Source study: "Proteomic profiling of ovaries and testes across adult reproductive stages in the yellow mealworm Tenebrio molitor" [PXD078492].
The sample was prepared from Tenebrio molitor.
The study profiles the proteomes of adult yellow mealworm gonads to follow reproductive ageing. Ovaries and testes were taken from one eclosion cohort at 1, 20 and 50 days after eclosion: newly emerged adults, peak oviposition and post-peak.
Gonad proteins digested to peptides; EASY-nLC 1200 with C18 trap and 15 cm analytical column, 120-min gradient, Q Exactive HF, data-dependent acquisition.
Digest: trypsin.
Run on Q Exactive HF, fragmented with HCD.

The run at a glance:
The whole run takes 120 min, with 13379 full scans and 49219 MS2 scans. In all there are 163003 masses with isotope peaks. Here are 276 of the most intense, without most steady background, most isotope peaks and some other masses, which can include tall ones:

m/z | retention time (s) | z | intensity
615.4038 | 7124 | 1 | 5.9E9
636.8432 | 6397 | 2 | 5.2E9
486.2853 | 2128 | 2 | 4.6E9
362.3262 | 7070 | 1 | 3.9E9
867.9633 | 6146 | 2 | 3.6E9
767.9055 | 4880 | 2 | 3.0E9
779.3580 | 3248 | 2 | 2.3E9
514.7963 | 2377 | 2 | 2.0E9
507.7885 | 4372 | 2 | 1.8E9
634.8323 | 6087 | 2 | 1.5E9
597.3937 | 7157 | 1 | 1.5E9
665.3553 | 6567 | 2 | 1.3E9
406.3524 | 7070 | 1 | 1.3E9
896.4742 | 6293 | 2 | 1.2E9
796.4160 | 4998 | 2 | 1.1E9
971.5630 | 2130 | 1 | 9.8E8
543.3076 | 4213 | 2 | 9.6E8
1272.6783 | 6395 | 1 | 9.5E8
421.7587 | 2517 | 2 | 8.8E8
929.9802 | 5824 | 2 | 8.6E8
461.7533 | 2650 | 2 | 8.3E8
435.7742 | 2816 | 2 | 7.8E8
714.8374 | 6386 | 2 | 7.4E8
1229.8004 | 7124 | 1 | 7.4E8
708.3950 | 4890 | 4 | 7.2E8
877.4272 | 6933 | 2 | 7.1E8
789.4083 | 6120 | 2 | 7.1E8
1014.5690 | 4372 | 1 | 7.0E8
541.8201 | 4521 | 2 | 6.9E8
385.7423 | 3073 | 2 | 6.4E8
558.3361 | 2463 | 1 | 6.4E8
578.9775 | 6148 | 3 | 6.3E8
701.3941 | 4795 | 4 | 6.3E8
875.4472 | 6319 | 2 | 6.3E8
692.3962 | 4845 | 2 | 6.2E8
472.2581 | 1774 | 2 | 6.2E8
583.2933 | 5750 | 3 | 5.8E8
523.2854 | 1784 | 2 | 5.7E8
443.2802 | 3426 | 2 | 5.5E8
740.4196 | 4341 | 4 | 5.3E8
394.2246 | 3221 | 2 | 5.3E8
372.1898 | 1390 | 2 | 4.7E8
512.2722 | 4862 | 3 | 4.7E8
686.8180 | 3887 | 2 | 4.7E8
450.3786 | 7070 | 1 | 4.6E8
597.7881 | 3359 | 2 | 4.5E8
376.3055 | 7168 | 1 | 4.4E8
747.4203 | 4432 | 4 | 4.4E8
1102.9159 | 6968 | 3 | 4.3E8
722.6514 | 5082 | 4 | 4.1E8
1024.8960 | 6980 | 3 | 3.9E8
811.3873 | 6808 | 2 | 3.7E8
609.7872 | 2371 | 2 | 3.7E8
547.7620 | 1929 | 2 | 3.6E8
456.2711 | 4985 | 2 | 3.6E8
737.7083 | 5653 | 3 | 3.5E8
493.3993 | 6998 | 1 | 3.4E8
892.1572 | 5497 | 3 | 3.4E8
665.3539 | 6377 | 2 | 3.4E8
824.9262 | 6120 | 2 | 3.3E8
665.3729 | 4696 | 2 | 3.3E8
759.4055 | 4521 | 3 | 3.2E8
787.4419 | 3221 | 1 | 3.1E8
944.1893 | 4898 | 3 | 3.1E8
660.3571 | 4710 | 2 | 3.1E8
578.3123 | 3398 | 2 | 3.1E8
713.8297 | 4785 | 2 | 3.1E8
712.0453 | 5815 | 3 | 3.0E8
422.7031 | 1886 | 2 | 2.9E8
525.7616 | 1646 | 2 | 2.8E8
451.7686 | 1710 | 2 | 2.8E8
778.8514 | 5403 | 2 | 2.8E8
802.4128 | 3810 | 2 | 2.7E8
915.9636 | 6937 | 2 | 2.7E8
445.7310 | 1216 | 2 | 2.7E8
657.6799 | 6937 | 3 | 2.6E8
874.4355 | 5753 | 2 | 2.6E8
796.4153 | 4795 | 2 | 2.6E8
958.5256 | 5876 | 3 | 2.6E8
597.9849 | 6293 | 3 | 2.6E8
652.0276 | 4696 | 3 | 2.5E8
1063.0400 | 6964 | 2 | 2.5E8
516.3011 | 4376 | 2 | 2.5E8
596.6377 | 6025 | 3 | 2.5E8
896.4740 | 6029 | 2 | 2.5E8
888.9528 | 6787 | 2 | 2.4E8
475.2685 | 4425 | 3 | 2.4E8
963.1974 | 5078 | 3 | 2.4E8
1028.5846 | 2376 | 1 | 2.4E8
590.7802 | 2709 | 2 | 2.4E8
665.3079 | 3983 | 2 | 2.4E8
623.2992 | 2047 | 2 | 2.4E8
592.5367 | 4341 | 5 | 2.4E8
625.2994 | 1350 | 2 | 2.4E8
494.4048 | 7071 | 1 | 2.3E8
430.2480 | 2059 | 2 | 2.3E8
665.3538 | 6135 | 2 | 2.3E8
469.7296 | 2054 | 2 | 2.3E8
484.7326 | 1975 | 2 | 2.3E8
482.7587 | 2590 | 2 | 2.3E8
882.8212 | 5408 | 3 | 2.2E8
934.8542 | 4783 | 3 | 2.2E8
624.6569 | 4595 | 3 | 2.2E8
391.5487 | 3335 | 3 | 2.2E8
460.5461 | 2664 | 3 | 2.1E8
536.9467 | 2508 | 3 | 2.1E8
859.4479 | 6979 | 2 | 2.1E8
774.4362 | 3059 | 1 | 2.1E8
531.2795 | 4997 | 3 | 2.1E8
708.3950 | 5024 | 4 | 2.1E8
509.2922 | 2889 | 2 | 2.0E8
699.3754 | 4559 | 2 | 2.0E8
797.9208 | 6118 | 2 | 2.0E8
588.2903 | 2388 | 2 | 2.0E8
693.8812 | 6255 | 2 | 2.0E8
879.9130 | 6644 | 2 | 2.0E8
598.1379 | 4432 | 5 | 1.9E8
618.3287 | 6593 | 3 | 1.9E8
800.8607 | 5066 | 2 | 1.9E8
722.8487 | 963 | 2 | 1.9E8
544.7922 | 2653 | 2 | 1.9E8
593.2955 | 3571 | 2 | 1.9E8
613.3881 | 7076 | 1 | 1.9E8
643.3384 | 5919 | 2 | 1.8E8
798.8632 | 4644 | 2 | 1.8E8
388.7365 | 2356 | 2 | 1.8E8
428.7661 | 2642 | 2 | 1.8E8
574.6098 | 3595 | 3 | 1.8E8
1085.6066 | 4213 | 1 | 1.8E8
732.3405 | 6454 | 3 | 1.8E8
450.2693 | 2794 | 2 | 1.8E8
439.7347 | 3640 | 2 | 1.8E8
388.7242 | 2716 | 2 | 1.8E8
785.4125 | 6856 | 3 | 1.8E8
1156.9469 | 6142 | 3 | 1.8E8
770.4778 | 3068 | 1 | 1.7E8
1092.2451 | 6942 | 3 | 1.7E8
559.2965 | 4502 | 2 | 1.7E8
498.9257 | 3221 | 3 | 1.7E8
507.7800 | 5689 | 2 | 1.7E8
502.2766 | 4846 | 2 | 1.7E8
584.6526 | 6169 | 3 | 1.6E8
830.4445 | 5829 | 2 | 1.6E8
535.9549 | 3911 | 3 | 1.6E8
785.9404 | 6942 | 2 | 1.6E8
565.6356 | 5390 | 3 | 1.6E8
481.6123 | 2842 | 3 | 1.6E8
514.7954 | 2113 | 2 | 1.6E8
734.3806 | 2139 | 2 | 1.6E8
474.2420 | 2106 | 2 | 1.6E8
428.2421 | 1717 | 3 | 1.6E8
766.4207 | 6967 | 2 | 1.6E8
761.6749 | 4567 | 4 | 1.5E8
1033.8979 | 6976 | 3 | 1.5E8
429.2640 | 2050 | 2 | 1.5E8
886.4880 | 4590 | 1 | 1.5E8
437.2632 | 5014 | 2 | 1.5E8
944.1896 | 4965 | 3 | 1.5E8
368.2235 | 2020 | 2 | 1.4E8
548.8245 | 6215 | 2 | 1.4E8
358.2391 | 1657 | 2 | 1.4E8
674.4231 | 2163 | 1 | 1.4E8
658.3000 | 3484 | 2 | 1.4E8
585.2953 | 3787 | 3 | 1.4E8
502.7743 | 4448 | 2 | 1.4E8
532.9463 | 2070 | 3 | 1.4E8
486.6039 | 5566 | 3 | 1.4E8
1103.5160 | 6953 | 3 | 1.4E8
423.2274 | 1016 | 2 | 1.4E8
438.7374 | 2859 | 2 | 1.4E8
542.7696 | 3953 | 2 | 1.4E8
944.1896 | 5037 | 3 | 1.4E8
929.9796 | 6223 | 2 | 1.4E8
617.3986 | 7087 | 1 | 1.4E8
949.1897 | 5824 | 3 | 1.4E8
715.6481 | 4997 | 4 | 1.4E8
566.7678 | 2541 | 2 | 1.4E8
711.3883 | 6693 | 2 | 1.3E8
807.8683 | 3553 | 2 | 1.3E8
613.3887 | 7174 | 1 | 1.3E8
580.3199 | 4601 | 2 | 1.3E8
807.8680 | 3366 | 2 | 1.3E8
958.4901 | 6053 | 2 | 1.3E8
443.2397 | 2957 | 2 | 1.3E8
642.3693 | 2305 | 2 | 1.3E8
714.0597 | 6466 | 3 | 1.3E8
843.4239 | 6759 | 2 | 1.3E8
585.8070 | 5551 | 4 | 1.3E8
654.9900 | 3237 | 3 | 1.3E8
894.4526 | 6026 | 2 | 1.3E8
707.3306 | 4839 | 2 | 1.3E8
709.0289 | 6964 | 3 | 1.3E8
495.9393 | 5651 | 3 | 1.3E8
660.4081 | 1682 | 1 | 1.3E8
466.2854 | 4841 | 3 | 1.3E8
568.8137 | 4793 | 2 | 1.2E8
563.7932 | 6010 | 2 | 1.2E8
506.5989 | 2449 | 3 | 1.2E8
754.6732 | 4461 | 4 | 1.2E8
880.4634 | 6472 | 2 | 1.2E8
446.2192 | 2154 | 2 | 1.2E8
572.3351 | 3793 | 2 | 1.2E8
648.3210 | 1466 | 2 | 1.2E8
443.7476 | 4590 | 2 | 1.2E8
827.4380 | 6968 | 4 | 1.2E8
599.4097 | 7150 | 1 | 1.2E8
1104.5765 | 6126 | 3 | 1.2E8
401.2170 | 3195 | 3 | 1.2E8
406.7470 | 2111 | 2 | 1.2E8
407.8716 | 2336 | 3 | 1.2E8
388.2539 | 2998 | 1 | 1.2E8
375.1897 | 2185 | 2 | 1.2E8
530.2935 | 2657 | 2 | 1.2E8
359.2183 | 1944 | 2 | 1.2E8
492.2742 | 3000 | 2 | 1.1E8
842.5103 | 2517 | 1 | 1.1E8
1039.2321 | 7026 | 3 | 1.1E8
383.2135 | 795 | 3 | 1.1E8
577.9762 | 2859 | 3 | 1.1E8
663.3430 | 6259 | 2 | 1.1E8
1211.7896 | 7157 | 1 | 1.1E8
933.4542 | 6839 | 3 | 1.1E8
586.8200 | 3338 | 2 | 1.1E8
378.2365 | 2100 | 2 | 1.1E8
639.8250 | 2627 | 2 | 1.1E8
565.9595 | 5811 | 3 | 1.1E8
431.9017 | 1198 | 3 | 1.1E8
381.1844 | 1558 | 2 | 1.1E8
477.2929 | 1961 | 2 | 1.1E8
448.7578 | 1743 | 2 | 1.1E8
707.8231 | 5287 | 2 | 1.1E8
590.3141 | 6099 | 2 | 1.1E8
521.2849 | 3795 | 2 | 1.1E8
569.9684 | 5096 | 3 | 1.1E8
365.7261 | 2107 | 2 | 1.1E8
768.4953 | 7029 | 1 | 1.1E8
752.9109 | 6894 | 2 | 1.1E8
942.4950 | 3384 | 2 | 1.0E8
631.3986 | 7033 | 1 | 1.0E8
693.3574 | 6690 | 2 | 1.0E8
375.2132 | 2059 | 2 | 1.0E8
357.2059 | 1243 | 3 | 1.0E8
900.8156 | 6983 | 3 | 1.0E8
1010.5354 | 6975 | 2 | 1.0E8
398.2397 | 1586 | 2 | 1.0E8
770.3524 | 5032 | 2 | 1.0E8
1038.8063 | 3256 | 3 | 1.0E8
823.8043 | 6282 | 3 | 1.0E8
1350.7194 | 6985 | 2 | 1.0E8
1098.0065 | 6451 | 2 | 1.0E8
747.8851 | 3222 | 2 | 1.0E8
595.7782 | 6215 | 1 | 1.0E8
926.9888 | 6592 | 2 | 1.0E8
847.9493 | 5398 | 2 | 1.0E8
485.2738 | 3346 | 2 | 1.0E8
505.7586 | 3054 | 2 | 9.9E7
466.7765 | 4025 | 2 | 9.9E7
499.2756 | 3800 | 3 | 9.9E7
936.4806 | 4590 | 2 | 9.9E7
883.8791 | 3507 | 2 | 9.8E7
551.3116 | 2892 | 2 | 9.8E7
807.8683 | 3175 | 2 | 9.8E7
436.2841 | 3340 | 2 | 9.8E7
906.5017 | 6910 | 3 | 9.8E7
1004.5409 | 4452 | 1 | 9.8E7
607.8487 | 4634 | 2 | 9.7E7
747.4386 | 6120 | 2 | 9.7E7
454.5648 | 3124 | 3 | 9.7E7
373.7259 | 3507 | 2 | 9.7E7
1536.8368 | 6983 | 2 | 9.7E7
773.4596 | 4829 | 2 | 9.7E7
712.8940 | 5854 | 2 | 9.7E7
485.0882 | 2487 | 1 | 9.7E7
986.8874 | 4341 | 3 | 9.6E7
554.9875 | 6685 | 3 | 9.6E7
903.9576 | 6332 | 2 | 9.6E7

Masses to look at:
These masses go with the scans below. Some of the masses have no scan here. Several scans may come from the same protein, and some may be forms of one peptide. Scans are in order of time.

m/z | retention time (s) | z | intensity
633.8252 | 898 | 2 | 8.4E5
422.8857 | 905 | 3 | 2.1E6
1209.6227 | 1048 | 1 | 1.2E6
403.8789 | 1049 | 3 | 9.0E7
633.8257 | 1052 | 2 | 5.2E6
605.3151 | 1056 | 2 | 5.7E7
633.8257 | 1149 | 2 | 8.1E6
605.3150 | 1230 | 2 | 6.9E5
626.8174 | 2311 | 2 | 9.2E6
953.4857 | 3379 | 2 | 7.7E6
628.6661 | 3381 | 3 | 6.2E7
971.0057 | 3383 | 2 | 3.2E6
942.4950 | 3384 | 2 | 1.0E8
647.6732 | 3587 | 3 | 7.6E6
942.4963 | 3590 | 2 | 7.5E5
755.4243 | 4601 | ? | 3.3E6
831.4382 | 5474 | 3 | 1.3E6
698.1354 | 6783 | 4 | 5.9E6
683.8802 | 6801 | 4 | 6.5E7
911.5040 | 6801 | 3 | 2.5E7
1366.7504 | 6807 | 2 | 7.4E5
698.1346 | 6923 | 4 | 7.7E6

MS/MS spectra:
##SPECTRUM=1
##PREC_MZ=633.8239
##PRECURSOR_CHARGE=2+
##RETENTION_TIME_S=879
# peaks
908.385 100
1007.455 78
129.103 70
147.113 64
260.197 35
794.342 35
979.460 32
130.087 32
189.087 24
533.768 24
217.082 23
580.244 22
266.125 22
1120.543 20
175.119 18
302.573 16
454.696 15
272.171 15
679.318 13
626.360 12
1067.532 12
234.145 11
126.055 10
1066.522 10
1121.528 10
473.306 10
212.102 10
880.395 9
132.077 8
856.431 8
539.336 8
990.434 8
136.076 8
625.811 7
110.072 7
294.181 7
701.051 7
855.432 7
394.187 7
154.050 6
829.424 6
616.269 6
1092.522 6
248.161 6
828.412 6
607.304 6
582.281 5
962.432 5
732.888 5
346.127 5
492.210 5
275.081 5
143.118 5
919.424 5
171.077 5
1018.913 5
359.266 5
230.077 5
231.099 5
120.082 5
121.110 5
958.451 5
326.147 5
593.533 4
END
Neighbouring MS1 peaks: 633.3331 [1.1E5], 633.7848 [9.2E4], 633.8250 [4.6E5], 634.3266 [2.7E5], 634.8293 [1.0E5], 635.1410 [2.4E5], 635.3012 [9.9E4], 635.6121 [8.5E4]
Best hit: (+57.02)-AHQGEVDNVIK (prob. 60%); or AH(+57.02)QGEVDNVIK (prob. 15%)
From: Apolipophorin-III (ApoLp-III, X5J679), if the peptide is right
What each peak is for the leading candidate:
908.385,b8
1007.455,b9
129.103,y1-H2O
147.113,y1
260.197,y2
794.342,b7
979.460,a9
130.087,y1-NH3
580.244,b5
266.125,b2
1120.543,b10
454.696,b8++
679.318,b6
473.306,y4
880.395,a8
990.434,b9-NH3
110.072,immonium H
394.187,b3
359.266,y3
230.077,int DN

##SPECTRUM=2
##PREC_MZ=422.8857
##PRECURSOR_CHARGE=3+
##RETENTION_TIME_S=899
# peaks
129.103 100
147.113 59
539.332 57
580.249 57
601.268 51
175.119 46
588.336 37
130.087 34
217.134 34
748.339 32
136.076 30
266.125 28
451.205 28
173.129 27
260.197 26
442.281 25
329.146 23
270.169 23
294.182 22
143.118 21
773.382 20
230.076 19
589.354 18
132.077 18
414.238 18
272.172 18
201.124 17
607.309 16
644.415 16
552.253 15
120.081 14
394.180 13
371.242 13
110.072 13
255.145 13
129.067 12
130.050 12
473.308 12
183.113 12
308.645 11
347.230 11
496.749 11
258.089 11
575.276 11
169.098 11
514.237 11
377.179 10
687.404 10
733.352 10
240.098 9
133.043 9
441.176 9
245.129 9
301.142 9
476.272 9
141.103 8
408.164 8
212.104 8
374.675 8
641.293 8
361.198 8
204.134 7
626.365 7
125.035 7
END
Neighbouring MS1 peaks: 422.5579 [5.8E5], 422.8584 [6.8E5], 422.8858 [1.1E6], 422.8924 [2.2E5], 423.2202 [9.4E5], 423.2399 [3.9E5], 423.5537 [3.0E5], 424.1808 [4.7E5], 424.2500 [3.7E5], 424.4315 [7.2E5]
Best hit: (+57.02)-AHQGEVDNVIK (prob. 75%); or AH(+57.02)QGEVDNVIK (prob. 10%)
From: Apolipophorin-III (ApoLp-III, X5J679)
What each peak is for the leading candidate:
129.103,y1-H2O
147.113,y1
580.249,b5
588.336,y5
130.087,y1-NH3
266.125,b2
451.205,b4
260.197,y2
329.146,int VDN
552.253,a5
394.180,b3
110.072,immonium H
129.067,b1
473.308,y4
687.404,y6

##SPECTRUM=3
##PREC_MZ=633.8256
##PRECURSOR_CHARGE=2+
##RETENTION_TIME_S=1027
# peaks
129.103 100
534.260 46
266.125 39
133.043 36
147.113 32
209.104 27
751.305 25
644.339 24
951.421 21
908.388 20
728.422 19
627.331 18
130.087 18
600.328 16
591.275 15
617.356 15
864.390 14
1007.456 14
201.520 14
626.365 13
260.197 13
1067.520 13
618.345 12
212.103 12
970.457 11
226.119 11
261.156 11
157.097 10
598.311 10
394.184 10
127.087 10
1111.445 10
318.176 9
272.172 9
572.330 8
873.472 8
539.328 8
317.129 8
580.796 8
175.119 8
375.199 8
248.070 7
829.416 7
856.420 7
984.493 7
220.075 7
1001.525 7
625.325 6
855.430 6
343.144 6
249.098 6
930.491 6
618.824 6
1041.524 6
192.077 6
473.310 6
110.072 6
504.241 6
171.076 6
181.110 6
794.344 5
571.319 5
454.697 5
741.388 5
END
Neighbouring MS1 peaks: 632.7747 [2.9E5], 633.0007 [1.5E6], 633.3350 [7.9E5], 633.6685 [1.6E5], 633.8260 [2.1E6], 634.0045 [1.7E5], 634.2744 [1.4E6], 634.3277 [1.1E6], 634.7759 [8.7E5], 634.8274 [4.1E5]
Best hit: AH(+57.02)QGEVDNVIK (prob. 65%); or (+57.02)-AHQGEVDNVIK (prob. 5%)
From: Apolipophorin-III (ApoLp-III, X5J679), if the peptide is right
What each peak is for the leading candidate:
129.103,y1-H2O
266.125,b2
147.113,y1
908.388,b8
130.087,y1-NH3
1007.456,b9
260.197,y2
598.311,y10++
394.184,b3
873.472,y8
984.493,y9-NH3
1001.525,y9
473.310,y4
110.072,immonium H
794.344,b7
454.697,b8++

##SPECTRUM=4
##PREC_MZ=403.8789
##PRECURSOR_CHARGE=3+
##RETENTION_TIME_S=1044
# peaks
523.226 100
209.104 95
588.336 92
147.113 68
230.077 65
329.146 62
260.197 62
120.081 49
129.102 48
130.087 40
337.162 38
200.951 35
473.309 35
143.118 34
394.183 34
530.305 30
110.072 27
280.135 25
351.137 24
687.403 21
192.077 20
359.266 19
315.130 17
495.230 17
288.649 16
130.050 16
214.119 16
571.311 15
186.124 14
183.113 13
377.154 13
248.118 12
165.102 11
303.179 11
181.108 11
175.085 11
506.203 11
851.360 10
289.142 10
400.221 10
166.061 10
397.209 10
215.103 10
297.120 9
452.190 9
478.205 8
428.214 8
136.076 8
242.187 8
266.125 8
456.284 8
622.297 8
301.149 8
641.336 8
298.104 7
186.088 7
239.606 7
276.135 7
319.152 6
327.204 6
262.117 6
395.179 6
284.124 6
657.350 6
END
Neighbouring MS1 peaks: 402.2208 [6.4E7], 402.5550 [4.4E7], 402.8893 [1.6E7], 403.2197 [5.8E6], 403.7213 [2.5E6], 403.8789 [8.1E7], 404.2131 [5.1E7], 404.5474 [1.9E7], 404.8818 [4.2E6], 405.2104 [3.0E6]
Best hit: AHQGEVDNVIK (prob. 99%)
From: Apolipophorin-III (ApoLp-III, X5J679)
What each peak is:
523.226,b5
209.104,b2
588.336,y5
147.113,y1
230.077,int DN
329.146,int VDN
260.197,y2
129.102,y1-H2O
130.087,y1-NH3
337.162,b3
473.309,y4
394.183,b4
110.072,immonium H
687.403,y6
359.266,y3
315.130,int QGE
495.230,a5
214.119,int NV
571.311,y5-NH3
186.124,int NV-CO
377.154,b4-NH3
181.108,a2
506.203,b5-NH3
851.360,b8
215.103,int VD
297.120,int QGE-H2O
452.190,int HQGE
428.214,int VDNV
242.187,y2-H2O
266.125,int HQ
456.284,y4-NH3
622.297,b6
186.088,int QG
319.152,b3-H2O
327.204,int NVI
262.117,b5++

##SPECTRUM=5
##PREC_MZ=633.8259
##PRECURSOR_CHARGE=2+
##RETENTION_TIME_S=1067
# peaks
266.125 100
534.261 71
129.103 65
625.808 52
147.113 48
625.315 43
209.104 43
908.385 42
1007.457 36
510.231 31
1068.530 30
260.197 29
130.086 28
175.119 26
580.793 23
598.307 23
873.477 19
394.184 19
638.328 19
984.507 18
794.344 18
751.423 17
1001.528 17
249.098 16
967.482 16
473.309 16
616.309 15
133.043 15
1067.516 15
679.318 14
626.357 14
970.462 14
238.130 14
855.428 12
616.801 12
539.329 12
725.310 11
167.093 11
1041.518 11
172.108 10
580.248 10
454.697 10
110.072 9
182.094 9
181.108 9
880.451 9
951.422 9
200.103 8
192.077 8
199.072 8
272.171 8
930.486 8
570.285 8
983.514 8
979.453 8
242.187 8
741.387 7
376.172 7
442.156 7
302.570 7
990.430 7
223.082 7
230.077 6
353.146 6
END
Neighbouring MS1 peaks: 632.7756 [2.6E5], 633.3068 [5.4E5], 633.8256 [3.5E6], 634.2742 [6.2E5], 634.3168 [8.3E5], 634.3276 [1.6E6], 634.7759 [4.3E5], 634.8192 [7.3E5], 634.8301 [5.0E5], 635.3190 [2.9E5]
Against scan 4, the neutral mass is about 57.02 Da heavier. The peaks in common include scan 4's y1, y2 and y4. Moved by the same mass: that scan's b2 to 266.125, b3 to 394.184, b5 to 580.248, b6 to 679.318, b8 to 908.385.
Best hit: AH(+57.02)QGEVDNVIK (prob. 75%)
From: Apolipophorin-III (ApoLp-III, X5J679), if the peptide is right
What each peak is:
266.125,b2
129.103,y1-H2O
147.113,y1
625.315,p-NH3++
908.385,b8
1007.457,b9
260.197,y2
130.086,y1-NH3
598.307,y10++
873.477,y8
394.184,b3
984.507,y9-NH3
794.344,b7
1001.528,y9
473.309,y4
679.318,b6
238.130,a2
580.248,b5
454.697,b8++
110.072,immonium H
983.514,y9-H2O
242.187,y2-H2O
376.172,b3-H2O
990.430,b9-NH3
230.077,int DN

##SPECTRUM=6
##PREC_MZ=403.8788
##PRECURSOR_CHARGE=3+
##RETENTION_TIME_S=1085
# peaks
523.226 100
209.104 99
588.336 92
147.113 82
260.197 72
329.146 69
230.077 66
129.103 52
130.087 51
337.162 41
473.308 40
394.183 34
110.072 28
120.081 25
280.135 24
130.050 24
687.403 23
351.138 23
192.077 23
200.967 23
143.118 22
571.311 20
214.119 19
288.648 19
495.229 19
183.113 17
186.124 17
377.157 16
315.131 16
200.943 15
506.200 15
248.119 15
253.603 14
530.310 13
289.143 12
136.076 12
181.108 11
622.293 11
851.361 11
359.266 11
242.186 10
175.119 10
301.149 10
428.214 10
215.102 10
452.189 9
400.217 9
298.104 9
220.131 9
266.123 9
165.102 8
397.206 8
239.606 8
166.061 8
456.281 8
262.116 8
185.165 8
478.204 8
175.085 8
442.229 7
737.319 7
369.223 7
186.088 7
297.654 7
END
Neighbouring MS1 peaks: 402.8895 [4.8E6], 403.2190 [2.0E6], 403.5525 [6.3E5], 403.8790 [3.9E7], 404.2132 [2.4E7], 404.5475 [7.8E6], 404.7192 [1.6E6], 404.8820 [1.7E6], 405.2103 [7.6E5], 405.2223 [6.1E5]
Same precursor as scan 4. Recurring here: that scan's b6, b8, y1, y2, y3, y4, y5 and y6.
Best hit: AHQGEVDNVIK (prob. 99%)
From: Apolipophorin-III (ApoLp-III, X5J679)
What each peak is:
523.226,b5
209.104,b2
588.336,y5
147.113,y1
260.197,y2
329.146,int VDN
230.077,int DN
129.103,y1-H2O
130.087,y1-NH3
337.162,b3
473.308,y4
394.183,b4
110.072,immonium H
687.403,y6
571.311,y5-NH3
214.119,int NV
495.229,a5
186.124,int NV-CO
377.157,b4-NH3
315.131,int QGE
506.200,b5-NH3
253.603,b5-NH3++
181.108,a2
622.293,b6
851.361,b8
359.266,y3
242.186,y2-H2O
428.214,int VDNV
215.102,int VD
452.189,int HQGE
400.217,y7-NH3++
266.123,int HQ
456.281,y4-NH3
262.116,b5++
442.229,int DNVI
737.319,b7
186.088,int QG

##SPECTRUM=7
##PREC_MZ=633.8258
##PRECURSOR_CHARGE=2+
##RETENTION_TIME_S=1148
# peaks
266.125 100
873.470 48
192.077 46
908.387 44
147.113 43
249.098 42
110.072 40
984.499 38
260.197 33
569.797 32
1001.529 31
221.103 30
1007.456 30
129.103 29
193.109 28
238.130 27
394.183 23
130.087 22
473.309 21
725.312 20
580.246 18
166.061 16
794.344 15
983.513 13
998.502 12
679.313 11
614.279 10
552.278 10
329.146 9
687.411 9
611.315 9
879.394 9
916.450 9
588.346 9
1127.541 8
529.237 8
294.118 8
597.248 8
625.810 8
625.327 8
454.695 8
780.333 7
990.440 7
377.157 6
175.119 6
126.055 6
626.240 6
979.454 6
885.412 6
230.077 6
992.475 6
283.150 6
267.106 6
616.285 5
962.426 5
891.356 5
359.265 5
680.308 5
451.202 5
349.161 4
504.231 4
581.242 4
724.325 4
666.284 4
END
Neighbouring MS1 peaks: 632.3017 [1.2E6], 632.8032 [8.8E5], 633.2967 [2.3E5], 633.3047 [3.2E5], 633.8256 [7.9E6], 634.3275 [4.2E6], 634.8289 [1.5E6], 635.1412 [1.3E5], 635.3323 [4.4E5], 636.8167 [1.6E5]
Against scan 4, the neutral mass is about 57.02 Da heavier. The peaks in common include scan 4's y1, y2, y3, y4 and y6. Shifted by that mass: scan 4's b2 to 266.125, b3 to 394.183, b4 to 451.202, b5 to 580.246, b6 to 679.313.
Best hit: (+57.02)-AHQGEVDNVIK (prob. 80%); or AH(+57.02)QGEVDNVIK (prob. 5%)
From: Apolipophorin-III (ApoLp-III, X5J679)
What each peak is for the leading candidate:
266.125,b2
873.470,y8
908.387,b8
147.113,y1
110.072,immonium H
984.499,y9-NH3
260.197,y2
569.797,y10++
1001.529,y9
1007.456,b9
129.103,y1-H2O
238.130,a2
394.183,b3
130.087,y1-NH3
473.309,y4
580.246,b5
794.344,b7
983.513,y9-H2O
679.313,b6
329.146,int VDN
687.411,y6
454.695,b8++
377.157,b3-NH3
979.454,a9
230.077,int DN
891.356,b8-NH3
359.265,y3
451.202,b4
504.231,b9++

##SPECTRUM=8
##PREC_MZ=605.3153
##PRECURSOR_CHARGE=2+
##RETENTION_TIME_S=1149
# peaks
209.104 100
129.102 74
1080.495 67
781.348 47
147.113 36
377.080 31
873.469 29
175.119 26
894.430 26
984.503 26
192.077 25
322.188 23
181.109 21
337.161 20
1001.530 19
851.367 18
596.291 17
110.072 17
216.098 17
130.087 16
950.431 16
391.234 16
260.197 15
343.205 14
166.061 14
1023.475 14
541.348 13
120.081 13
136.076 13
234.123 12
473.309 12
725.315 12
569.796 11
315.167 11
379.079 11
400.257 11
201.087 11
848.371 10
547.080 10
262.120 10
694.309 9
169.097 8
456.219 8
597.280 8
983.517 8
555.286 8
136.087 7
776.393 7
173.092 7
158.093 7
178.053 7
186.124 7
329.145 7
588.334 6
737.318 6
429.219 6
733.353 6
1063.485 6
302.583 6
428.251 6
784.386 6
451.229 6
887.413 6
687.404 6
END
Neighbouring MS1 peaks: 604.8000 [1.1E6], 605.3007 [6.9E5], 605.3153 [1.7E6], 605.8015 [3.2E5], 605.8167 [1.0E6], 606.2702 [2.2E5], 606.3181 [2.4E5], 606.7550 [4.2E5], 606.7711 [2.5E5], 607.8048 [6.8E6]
Same neutral mass as scan 4, at another charge, but 2 min later. The peaks in common include that scan's b3, b5++, b8, y1, y2, y4, y5 and y6.
Best hit: AHQGEVDNVIK (prob. 99%)
From: Apolipophorin-III (ApoLp-III, X5J679)
What each peak is:
209.104,b2
129.102,y1-H2O
147.113,y1
873.469,y8
984.503,y9-NH3
181.109,a2
337.161,b3
1001.530,y9
851.367,b8
110.072,immonium H
130.087,y1-NH3
950.431,b9
260.197,y2
473.309,y4
569.796,y10++
262.120,b5++
983.517,y9-H2O
329.145,int VDN
588.334,y5
737.318,b7
687.404,y6

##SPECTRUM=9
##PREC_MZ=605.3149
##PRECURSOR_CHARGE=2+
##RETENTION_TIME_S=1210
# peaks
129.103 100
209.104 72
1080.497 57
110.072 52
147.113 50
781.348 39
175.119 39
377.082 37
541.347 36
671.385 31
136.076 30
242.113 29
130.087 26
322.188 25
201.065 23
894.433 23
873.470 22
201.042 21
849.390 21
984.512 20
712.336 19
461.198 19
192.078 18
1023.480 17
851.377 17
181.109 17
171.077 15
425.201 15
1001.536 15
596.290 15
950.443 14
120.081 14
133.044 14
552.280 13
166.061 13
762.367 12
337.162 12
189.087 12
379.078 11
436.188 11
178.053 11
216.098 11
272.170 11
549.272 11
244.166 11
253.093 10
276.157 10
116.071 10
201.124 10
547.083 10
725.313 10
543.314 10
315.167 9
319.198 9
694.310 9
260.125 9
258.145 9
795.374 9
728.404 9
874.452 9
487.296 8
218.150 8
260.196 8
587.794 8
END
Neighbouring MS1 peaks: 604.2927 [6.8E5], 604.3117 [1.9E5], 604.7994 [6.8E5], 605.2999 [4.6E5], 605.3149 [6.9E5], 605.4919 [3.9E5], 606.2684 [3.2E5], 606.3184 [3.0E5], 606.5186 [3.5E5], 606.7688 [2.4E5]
The same neutral mass as scan 4, at another charge, but 3 min later. The peaks in common include scan 4's b2, b3, b8, y1 and y2.
Best hit: AHQGEVDNVIK (prob. 99%)
From: Apolipophorin-III (ApoLp-III, X5J679)
What each peak is:
129.103,y1-H2O
209.104,b2
110.072,immonium H
147.113,y1
130.087,y1-NH3
873.470,y8
984.512,y9-NH3
851.377,b8
181.109,a2
1001.536,y9
950.443,b9
337.162,b3
260.196,y2

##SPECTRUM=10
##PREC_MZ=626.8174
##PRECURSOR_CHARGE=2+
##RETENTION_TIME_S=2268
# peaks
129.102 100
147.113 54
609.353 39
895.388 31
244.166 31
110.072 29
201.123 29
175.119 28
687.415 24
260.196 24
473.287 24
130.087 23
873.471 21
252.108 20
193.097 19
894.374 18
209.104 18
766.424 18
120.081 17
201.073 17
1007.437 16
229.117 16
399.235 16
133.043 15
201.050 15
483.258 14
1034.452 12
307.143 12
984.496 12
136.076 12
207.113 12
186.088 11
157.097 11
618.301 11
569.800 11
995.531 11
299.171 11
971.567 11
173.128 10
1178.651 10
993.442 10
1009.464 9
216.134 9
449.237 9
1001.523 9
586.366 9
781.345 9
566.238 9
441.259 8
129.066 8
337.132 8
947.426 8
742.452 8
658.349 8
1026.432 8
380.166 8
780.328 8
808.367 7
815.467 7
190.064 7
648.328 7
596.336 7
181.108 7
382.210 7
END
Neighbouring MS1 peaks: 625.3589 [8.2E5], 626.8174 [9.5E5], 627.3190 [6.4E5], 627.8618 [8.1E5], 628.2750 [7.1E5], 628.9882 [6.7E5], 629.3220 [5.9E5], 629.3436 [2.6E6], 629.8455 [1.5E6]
Against scan 8, the neutral mass is about 43.00 Da heavier. Shared peaks include that scan's y1, y2, y6, y8, y9 and y10++. Moved by the same mass: scan 8's b2 to 252.108, b3 to 380.166, b7 to 780.328, b8 to 894.374, b9 to 993.442.
Best hit: (+43.01)-AHQGEVDNVIK (prob. 90%)
From: Apolipophorin-III (ApoLp-III, X5J679)
What each peak is:
129.102,y1-H2O
147.113,y1
110.072,immonium H
687.415,y6
260.196,y2
130.087,y1-NH3
873.471,y8
252.108,b2
894.374,b8
984.496,y9-NH3
618.301,p-NH3++
569.800,y10++
993.442,b9
1001.523,y9
566.238,b5
380.166,b3
780.328,b7

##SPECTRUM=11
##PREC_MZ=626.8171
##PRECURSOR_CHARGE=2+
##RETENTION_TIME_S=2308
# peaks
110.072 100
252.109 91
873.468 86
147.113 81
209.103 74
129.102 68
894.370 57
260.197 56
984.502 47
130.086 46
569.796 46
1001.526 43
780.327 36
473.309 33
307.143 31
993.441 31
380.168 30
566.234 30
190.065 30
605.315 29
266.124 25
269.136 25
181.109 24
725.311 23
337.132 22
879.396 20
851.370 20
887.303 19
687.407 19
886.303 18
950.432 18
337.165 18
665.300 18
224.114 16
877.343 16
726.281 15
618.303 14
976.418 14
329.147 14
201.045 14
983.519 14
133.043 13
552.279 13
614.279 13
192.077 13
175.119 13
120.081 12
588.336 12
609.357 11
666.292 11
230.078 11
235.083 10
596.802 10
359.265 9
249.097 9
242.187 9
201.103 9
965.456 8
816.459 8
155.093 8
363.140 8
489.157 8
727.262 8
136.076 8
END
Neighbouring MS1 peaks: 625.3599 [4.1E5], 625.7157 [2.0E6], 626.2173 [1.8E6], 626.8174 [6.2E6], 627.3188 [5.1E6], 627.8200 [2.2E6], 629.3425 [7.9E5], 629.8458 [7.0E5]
Same precursor as scan 10. Recurring here: scan 10's b8, b9, y1, y2, y6, y8, y9 and y10++.
Best hit: (+43.01)-AHQGEVDNVIK (prob. 85%)
From: Apolipophorin-III (ApoLp-III, X5J679)
What each peak is:
110.072,immonium H
252.109,b2
873.468,y8
147.113,y1
129.102,y1-H2O
894.370,b8
260.197,y2
984.502,y9-NH3
130.086,y1-NH3
569.796,y10++
1001.526,y9
780.327,b7
473.309,y4
993.441,b9
380.168,b3
566.234,b5
266.124,int HQ
687.407,y6
665.300,b6
224.114,a2
877.343,b8-NH3
618.303,p-NH3++
976.418,b9-NH3
329.147,int VDN
983.519,y9-H2O
588.336,y5
230.078,int DN
359.265,y3
242.187,y2-H2O
363.140,b3-NH3

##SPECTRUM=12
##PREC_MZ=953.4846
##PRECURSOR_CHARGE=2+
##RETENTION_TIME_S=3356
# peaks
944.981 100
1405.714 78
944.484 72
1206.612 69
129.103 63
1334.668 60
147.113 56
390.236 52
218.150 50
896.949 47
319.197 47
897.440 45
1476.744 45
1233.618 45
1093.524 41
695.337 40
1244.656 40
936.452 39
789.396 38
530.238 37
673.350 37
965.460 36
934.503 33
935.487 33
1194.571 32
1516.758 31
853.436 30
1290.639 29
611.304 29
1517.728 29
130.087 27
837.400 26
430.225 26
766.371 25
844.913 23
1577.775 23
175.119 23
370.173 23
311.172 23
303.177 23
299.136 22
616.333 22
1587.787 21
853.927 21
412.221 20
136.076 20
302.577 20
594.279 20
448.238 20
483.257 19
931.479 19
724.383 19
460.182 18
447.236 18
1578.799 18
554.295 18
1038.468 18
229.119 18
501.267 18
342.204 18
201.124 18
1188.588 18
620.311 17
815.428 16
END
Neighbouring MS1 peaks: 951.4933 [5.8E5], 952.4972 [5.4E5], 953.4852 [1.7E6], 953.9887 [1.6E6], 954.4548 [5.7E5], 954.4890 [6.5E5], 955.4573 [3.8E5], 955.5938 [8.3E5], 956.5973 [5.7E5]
Best hit: unidentified

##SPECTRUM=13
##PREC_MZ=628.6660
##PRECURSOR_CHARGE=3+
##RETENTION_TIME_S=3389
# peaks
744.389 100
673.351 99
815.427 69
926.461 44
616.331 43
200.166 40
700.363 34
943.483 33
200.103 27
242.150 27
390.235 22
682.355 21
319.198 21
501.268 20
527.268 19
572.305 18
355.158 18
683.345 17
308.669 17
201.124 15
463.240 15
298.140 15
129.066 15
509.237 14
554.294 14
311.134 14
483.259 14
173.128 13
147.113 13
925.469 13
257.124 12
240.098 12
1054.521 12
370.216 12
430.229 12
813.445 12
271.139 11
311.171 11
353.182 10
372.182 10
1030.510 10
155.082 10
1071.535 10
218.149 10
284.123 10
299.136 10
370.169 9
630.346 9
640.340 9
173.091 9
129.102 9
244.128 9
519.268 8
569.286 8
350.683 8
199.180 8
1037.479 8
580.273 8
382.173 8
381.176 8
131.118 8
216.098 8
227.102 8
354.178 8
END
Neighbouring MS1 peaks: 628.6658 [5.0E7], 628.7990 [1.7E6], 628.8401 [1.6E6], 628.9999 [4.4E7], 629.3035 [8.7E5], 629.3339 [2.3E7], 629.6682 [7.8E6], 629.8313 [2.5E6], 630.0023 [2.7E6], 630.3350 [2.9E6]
Best hit: LSQTAAQLQQAAGPEATAK (prob. 99%)
From: Apolipophorin-III (ApoLp-III, X5J679)
What each peak is:
744.389,y8
673.351,y7
815.427,y9
926.461,y10-NH3
616.331,y6
700.363,b7
943.483,y10
200.103,int AQ
242.150,int QL
390.235,y4
682.355,b7-H2O
319.198,y3
501.268,b5
527.268,y11-H2O++
572.305,b6
308.669,y6++
201.124,b2
463.240,y10-H2O++
298.140,int PEA
129.066,int AG
554.294,b6-H2O
483.259,b5-H2O
173.128,a2
147.113,y1
925.469,y10-H2O
257.124,int QQ
1054.521,y11-NH3
430.229,b4
813.445,b8
271.139,int AAQ
311.171,b3-H2O
155.082,int GP
1071.535,y11
218.149,y2
284.123,int GPE
173.091,int TA
129.102,y1-H2O
244.128,int TAA
216.098,int SQ
227.102,int PE

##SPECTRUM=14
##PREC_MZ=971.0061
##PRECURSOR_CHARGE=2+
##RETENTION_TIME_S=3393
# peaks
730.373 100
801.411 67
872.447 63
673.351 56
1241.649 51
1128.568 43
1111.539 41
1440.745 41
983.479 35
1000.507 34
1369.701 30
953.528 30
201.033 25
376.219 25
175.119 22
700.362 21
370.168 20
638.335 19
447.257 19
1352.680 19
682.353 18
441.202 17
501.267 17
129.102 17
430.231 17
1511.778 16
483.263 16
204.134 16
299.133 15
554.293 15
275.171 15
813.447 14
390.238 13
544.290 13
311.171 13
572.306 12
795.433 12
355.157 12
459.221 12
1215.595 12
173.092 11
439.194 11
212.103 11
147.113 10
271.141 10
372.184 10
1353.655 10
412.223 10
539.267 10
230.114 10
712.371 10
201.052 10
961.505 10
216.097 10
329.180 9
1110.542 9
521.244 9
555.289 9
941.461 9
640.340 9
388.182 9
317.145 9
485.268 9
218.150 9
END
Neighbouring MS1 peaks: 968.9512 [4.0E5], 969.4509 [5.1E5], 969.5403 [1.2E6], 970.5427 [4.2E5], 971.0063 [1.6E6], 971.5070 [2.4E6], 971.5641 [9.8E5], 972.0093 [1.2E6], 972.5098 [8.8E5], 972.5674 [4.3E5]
Best hit: LSQTAAQLQQAAGPE(+57.02)ATAK (prob. 15%); or LSQTAAQLQQAAGPEATAK(+57.02) (prob. 10%)
From: Apolipophorin-III (ApoLp-III, X5J679), if the peptide is right
What each peak is for the leading candidate:
730.373,y7
801.411,y8
872.447,y9
673.351,y6
1241.649,y12
1128.568,y11
1111.539,y11-NH3
1440.745,y14
983.479,y10-NH3
1000.507,y10
1369.701,y13
700.362,b7
1352.680,y13-NH3
682.353,b7-H2O
501.267,b5
129.102,y1-H2O
430.231,b4
1511.778,y15
299.133,int SQT-H2O
554.293,b6-H2O
813.447,b8
390.238,y4
311.171,b3-H2O
572.306,b6
795.433,b8-H2O
173.092,int TA
212.103,int QT-H2O
147.113,y1
271.141,int AAQ
412.223,b4-H2O
230.114,int QT
216.097,int SQ
329.180,b3
388.182,int SQTA
317.145,int SQT
218.150,y2

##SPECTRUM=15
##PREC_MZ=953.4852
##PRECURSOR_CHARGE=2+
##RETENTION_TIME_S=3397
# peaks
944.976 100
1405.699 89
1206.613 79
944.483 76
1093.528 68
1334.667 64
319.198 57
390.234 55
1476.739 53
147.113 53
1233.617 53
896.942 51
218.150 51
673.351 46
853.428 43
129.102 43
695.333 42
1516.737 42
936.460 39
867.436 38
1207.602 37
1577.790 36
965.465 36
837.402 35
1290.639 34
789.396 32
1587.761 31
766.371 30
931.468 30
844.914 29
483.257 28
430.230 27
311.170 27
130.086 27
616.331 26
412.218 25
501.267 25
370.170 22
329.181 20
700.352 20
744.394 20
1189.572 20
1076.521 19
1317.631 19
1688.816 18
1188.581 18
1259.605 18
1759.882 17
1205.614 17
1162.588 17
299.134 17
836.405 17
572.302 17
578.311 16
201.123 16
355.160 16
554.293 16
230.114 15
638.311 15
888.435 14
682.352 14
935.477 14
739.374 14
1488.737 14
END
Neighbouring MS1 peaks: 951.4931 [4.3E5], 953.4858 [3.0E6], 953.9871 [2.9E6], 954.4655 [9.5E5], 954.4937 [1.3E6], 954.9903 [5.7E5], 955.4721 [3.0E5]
Best hit: unknown

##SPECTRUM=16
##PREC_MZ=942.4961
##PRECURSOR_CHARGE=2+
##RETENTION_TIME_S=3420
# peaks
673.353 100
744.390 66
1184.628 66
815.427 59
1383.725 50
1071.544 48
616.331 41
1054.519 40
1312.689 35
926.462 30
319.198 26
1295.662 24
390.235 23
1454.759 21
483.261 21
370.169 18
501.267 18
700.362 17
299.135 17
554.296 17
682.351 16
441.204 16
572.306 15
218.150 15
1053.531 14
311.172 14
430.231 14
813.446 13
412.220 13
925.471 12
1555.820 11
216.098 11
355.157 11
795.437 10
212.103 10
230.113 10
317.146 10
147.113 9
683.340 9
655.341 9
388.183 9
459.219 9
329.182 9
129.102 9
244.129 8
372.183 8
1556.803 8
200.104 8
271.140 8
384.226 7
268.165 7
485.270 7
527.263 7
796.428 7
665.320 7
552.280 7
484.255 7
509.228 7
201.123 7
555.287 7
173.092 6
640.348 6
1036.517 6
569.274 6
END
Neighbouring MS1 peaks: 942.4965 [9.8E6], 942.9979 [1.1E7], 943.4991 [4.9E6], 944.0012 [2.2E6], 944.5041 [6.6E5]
Same neutral mass as scan 13, in a different charge state. The peaks in common include that scan's y2, y3, y4, y6, y7, y8, y9 and y11.
Best hit: LSQTAAQLQQAAGPEATAK (prob. 99%)
From: Apolipophorin-III (ApoLp-III, X5J679)
What each peak is:
673.353,y7
744.390,y8
1184.628,y12
815.427,y9
1383.725,y14
1071.544,y11
616.331,y6
1054.519,y11-NH3
1312.689,y13
926.462,y10-NH3
319.198,y3
1295.662,y13-NH3
390.235,y4
1454.759,y15
483.261,b5-H2O
501.267,b5
700.362,b7
299.135,int SQT-H2O
554.296,b6-H2O
682.351,b7-H2O
572.306,b6
218.150,y2
1053.531,y11-H2O
311.172,b3-H2O
430.231,b4
813.446,b8
412.220,b4-H2O
925.471,y10-H2O
1555.820,y16
216.098,int SQ
795.437,b8-H2O
212.103,int QT-H2O
230.113,int QT
317.146,int SQT
147.113,y1
683.340,b7-NH3
655.341,y7-H2O
388.183,int SQTA
329.182,b3
129.102,y1-H2O
244.129,int TAA
200.104,int AQ
271.140,int AAQ
384.226,int AAQL
796.428,b8-NH3
201.123,b2
173.092,int TA

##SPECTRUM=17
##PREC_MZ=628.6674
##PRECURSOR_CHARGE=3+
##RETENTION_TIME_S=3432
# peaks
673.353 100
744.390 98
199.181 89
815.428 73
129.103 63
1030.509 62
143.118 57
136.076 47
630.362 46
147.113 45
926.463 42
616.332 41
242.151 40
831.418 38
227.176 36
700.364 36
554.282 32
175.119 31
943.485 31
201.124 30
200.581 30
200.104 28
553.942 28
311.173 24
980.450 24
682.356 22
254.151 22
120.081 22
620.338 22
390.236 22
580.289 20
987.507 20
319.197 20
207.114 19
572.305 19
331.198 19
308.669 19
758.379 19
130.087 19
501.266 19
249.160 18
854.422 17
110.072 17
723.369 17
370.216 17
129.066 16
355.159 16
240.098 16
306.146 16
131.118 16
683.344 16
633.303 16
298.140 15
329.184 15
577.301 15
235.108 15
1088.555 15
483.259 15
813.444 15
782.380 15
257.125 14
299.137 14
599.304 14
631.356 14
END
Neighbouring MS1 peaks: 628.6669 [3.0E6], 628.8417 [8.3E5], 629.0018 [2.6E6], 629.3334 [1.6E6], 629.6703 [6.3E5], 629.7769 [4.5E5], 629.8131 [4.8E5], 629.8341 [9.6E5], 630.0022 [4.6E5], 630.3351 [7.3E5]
Same neutral mass as scan 16, in a different charge state and at about the same time. Recurring here: that scan's b8, y1, y3, y4, y6, y7, y8 and y9.
Best hit: LSQTAAQLQQAAGPEATAK (prob. 99%)
From: Apolipophorin-III (ApoLp-III, X5J679)
What each peak is:
673.353,y7
744.390,y8
815.428,y9
129.103,y1-H2O
147.113,y1
926.463,y10-NH3
616.332,y6
700.364,b7
943.485,y10
201.124,b2
200.104,int AAG
311.173,b3-H2O
682.356,b7-H2O
390.236,y4
319.197,y3
572.305,b6
308.669,y6++
130.087,y1-NH3
501.266,b5
355.159,int AGPE
298.140,int PEA
329.184,b3
483.259,b5-H2O
813.444,b8
599.304,y6-NH3

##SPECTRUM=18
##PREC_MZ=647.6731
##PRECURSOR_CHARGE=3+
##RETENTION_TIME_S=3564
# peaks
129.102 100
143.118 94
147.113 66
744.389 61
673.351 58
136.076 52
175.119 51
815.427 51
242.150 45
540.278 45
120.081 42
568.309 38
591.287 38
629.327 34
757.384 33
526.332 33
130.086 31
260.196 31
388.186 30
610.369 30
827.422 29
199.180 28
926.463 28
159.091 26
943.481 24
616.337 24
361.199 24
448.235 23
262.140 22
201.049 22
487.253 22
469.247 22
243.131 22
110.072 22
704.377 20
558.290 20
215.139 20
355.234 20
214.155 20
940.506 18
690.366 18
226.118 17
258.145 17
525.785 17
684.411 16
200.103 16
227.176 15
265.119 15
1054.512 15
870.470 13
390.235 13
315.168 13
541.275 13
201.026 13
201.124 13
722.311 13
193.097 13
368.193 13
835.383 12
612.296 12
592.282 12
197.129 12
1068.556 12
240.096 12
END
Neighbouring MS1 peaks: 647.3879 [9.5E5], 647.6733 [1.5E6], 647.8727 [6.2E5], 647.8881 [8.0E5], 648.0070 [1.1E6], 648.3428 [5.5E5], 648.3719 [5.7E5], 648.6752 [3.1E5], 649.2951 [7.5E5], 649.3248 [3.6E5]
Against scan 17, this peptide measures about 57.02 Da heavier. Shared peaks include scan 17's y1, y4, y6, y7, y8, y9 and y10. Shifted by that mass: that scan's b2 to 258.145, b5 to 558.290, b6 to 629.327, b7 to 757.384, b8 to 870.470.
Best hit: (+57.02)-LSQTAAQLQQAAGPEATAK (prob. 65%)
From: Apolipophorin-III (ApoLp-III, X5J679), if the peptide is right
What each peak is:
129.102,y1-H2O
143.118,a1
147.113,y1
744.389,y8
673.351,y7
815.427,y9
242.150,int QL
540.278,b5-H2O
629.327,b6
757.384,b7
130.086,y1-NH3
388.186,int SQTA
926.463,y10-NH3
943.481,y10
616.337,y6
487.253,b4
469.247,b4-H2O
558.290,b5
214.155,int QL-CO
226.118,int AGP
258.145,b2
200.103,int AQ
1054.512,y11-NH3
870.470,b8
390.235,y4
201.124,y2-NH3
368.193,b3-H2O
612.296,b6-NH3

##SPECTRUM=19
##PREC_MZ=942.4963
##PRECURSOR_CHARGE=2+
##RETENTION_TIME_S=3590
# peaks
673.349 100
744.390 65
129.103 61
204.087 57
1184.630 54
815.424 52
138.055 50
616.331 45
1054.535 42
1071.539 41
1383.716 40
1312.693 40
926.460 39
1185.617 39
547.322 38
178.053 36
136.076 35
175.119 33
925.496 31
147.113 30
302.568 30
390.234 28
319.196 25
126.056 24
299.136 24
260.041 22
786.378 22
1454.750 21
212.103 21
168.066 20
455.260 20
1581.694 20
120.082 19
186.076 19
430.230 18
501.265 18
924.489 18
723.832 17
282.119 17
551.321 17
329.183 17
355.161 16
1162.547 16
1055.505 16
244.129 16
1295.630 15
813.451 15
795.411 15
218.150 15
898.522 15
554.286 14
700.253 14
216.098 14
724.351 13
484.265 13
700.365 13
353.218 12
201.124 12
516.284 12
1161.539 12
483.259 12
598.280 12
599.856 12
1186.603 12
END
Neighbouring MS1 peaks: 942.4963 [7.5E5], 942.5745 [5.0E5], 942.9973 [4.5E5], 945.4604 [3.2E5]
The same precursor as scan 16, but 3 min later. Shared peaks include scan 16's y7, y8, y9, y11, y12, y13, y14 and y15.
Best hit: LSQTAAQLQQAAGPEATAK (prob. 99%)
From: Apolipophorin-III (ApoLp-III, X5J679)
What each peak is:
673.349,y7
744.390,y8
129.103,y1-H2O
1184.630,y12
815.424,y9
616.331,y6
1054.535,y11-NH3
1071.539,y11
1383.716,y14
1312.693,y13
926.460,y10-NH3
147.113,y1
390.234,y4
319.196,y3
1454.750,y15
430.230,b4
501.265,b5
924.489,b9-NH3
329.183,b3
355.161,int AGPE
244.129,int TAA
813.451,b8
218.150,y2
554.286,b6-H2O
216.098,int SQ
700.365,b7
201.124,b2
483.259,b5-H2O

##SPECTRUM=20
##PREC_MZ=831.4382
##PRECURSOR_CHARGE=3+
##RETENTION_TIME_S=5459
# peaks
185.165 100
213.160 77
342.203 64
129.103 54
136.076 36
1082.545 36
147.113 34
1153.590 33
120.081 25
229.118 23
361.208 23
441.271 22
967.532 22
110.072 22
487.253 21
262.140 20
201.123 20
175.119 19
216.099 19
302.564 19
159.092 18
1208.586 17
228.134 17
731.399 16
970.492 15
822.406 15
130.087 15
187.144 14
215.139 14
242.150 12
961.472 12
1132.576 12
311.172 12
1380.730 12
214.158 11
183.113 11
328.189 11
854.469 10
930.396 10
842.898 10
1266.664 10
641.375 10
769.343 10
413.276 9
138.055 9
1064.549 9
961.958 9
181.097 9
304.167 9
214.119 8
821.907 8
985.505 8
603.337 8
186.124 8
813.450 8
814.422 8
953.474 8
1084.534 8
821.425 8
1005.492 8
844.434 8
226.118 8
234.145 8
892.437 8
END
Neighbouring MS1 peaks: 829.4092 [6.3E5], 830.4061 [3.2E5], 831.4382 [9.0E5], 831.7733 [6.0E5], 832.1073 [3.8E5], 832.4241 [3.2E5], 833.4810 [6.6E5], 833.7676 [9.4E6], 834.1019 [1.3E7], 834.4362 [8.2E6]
Best hit: IVEVLNTNTQNLAN(+0.98)HVQEIVDK (prob. 98%)
From: Apolipophorin-III (ApoLp-III, X5J679)
What each peak is:
185.165,a2
213.160,b2
342.203,b3
129.103,y1-H2O
1082.545,y9
147.113,y1
1153.590,y10
229.118,int VE
361.208,y3
441.271,b4
967.532,y8
110.072,immonium H
262.140,y2
201.123,int VE-CO
216.099,int NT
228.134,int LN
731.399,y6
130.087,y1-NH3
961.472,y17-NH3++
1380.730,y12
328.189,int VEV
1266.664,y11
413.276,a4
1064.549,y9-H2O
603.337,y5

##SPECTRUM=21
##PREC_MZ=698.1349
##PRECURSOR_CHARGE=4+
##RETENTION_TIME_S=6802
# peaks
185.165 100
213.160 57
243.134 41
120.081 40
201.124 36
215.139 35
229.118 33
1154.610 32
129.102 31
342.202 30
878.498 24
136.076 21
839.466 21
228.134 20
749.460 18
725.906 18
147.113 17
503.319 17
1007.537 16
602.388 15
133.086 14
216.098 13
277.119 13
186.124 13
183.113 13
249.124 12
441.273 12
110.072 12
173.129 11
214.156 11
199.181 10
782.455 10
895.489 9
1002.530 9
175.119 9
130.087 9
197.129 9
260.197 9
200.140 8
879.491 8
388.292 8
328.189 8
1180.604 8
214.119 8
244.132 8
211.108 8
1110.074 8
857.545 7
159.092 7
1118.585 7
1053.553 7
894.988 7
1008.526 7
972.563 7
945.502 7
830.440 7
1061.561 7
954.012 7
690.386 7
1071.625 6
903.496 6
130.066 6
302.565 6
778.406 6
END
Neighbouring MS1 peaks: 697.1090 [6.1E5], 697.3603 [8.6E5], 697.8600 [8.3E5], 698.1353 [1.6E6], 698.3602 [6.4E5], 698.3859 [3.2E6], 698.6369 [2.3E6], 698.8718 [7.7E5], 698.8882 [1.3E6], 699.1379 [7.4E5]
Compared with scan 20, this peptide measures about 297.22 Da heavier. The peaks in common include that scan's b2, b3, b4 and y1.
Best hit: IVEVLNTNTQNLANH(+57.02)VQEIVDKLK (prob. 70%)
From: Apolipophorin-III (ApoLp-III, X5J679), if the peptide is right
What each peak is:
185.165,a2
213.160,b2
243.134,int EI
201.124,int VE-CO
215.139,int EI-CO
229.118,int VE
129.102,y1-H2O
342.202,b3
839.466,y14++
228.134,int LN
725.906,y12++
147.113,y1
503.319,y4
602.388,y5
216.098,int NT
441.273,b4
110.072,immonium H
782.455,y13++
895.489,y15-NH3++ iso1
1002.530,y17-NH3++
130.087,y1-NH3
260.197,y2
200.140,int LN-CO
388.292,y3
328.189,int VEV
244.132,int DK
211.108,int VE-H2O
1110.074,y19-NH3++
1118.585,y19++
894.988,y15-NH3++
972.563,y8
945.502,y16-NH3++
1061.561,y18++
954.012,y16++
690.386,y11++
903.496,y15++

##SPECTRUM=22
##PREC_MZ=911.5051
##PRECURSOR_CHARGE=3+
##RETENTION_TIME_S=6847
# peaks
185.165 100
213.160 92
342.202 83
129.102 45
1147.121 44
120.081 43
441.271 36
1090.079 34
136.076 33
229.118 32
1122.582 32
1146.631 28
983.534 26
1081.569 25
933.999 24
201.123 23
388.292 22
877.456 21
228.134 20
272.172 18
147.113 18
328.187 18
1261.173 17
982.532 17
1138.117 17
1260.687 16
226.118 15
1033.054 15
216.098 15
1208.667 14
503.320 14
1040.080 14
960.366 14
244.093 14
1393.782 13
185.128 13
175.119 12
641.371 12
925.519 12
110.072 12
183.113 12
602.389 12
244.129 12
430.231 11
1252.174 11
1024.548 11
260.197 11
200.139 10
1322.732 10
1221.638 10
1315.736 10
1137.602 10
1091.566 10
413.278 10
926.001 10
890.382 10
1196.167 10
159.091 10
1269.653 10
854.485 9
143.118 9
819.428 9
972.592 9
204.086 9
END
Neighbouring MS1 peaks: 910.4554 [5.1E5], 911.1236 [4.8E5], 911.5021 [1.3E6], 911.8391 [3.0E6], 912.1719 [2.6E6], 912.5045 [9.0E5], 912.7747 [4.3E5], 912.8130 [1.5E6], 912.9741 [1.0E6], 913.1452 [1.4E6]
Against scan 20, the neutral mass is about 240.20 Da heavier. Recurring here: scan 20's b2, b3, b4 and y1. Shifted by that mass: scan 20's y10 to 1393.782 (y12 here).
Best hit: IVEVLNTNTQNLANHVQEIVDKLK (prob. 99%)
From: Apolipophorin-III (ApoLp-III, X5J679)
What each peak is:
185.165,a2
213.160,b2
342.202,b3
129.102,y1-H2O
441.271,b4
1090.079,y19++
229.118,int VE
1146.631,y20++
1081.569,y19-NH3++
201.123,int VE-CO
388.292,y3
228.134,int LN
147.113,y1
328.187,int VEV
982.532,y17++
1138.117,y20-NH3++
1260.687,y22++
1033.054,y18++
216.098,int NT
503.320,y4
1393.782,y12
185.128,int LA
925.519,y16++
110.072,immonium H
602.389,y5
244.129,int DK
1252.174,y22-NH3++
1024.548,y18-NH3++
260.197,y2
200.139,int LN-CO
413.278,a4

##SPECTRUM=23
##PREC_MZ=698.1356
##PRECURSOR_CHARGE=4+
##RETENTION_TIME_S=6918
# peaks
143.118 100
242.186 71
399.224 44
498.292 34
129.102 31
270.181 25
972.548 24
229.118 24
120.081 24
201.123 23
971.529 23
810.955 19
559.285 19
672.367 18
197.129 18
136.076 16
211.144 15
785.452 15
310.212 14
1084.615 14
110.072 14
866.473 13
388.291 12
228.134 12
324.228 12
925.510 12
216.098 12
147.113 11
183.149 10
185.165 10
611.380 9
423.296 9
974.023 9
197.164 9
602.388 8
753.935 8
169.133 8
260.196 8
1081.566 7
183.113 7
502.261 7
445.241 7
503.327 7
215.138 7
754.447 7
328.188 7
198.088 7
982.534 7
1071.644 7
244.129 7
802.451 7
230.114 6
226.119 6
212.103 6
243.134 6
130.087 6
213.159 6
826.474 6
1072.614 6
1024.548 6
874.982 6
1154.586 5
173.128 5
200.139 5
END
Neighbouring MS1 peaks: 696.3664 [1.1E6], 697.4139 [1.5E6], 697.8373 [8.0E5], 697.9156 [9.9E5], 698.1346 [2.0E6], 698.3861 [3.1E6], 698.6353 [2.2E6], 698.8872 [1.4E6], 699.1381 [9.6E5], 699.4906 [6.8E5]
Relative to scan 22, the neutral mass is about 57.02 Da heavier. Recurring here: scan 22's y1, y2, y3, y5, y16++ and y17++. Moved by the same mass: scan 22's b2 to 270.181, b3 to 399.224, b4 to 498.292.
Best hit: (+57.02)-IVEVLNTNTQNLANHVQEIVDKLK (prob. 70%)
From: Apolipophorin-III (ApoLp-III, X5J679), if the peptide is right
What each peak is:
143.118,a1
242.186,a2
399.224,b3
498.292,b4
129.102,y1-H2O
270.181,b2
229.118,int VE
201.123,int VE-CO
810.955,y14++
110.072,immonium H
866.473,y15-NH3++
388.291,y3
228.134,int LN
925.510,y16++
216.098,int NT
147.113,y1
185.165,int VL-CO
611.380,b5
974.023,y17-NH3++
602.388,y5
753.935,y13++
260.196,y2
1081.566,y19-NH3++
215.138,int EI-CO
328.188,int VEV
198.088,int NT-H2O
982.534,y17++
1071.644,y9
244.129,int DK
802.451,y14-NH3++
230.114,int TQ
212.103,int TQ-H2O
243.134,int EI
130.087,y1-NH3
213.159,int VL
826.474,b7
874.982,y15++
200.139,int LN-CO

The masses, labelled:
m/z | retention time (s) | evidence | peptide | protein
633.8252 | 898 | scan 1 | (+57.02)-AHQGEVDNVIK (uncertain) | ApoLp-III, if the peptide is right
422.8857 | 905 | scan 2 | (+57.02)-AHQGEVDNVIK (site uncertain) | ApoLp-III
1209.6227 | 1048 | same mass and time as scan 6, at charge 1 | AHQGEVDNVIK | ApoLp-III
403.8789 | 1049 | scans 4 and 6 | AHQGEVDNVIK | ApoLp-III
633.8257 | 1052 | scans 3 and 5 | AH(+57.02)QGEVDNVIK (uncertain) | ApoLp-III, if the peptide is right
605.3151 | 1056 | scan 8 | AHQGEVDNVIK | ApoLp-III
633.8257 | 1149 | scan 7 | (+57.02)-AHQGEVDNVIK (site uncertain) | ApoLp-III
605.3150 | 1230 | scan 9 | AHQGEVDNVIK | ApoLp-III
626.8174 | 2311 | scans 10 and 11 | (+43.01)-AHQGEVDNVIK | ApoLp-III
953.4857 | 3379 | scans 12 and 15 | unknown | -
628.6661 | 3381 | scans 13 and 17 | LSQTAAQLQQAAGPEATAK | ApoLp-III
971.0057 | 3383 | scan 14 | LSQTAAQLQQAAGPE(+57.02)ATAK (only a guess) | ApoLp-III, if the peptide is right
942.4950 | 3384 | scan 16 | LSQTAAQLQQAAGPEATAK | ApoLp-III
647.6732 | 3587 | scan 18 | (+57.02)-LSQTAAQLQQAAGPEATAK (uncertain) | ApoLp-III, if the peptide is right
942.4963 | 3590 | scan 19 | LSQTAAQLQQAAGPEATAK | ApoLp-III
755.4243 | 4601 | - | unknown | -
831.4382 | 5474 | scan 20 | IVEVLNTNTQNLAN(+0.98)HVQEIVDK | ApoLp-III
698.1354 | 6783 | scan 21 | IVEVLNTNTQNLANH(+57.02)VQEIVDKLK (uncertain) | ApoLp-III, if the peptide is right
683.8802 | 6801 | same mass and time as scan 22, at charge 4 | IVEVLNTNTQNLANHVQEIVDKLK | ApoLp-III
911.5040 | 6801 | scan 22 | IVEVLNTNTQNLANHVQEIVDKLK | ApoLp-III
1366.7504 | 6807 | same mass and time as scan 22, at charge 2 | IVEVLNTNTQNLANHVQEIVDKLK | ApoLp-III
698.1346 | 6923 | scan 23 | (+57.02)-IVEVLNTNTQNLANHVQEIVDKLK (uncertain) | ApoLp-III, if the peptide is right

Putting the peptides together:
- Scans 2, 4, 6, 7, 8, 9, 10, 11, 13, 16, 17, 19, 20 and 22: 4 peptides of Apolipophorin-III (ApoLp-III, X5J679). These scans cover residues 62-85, 90-100 and 106-124 of its 196 residues. Scans 1, 3, 5, 14, 18, 21 and 23 may belong here too.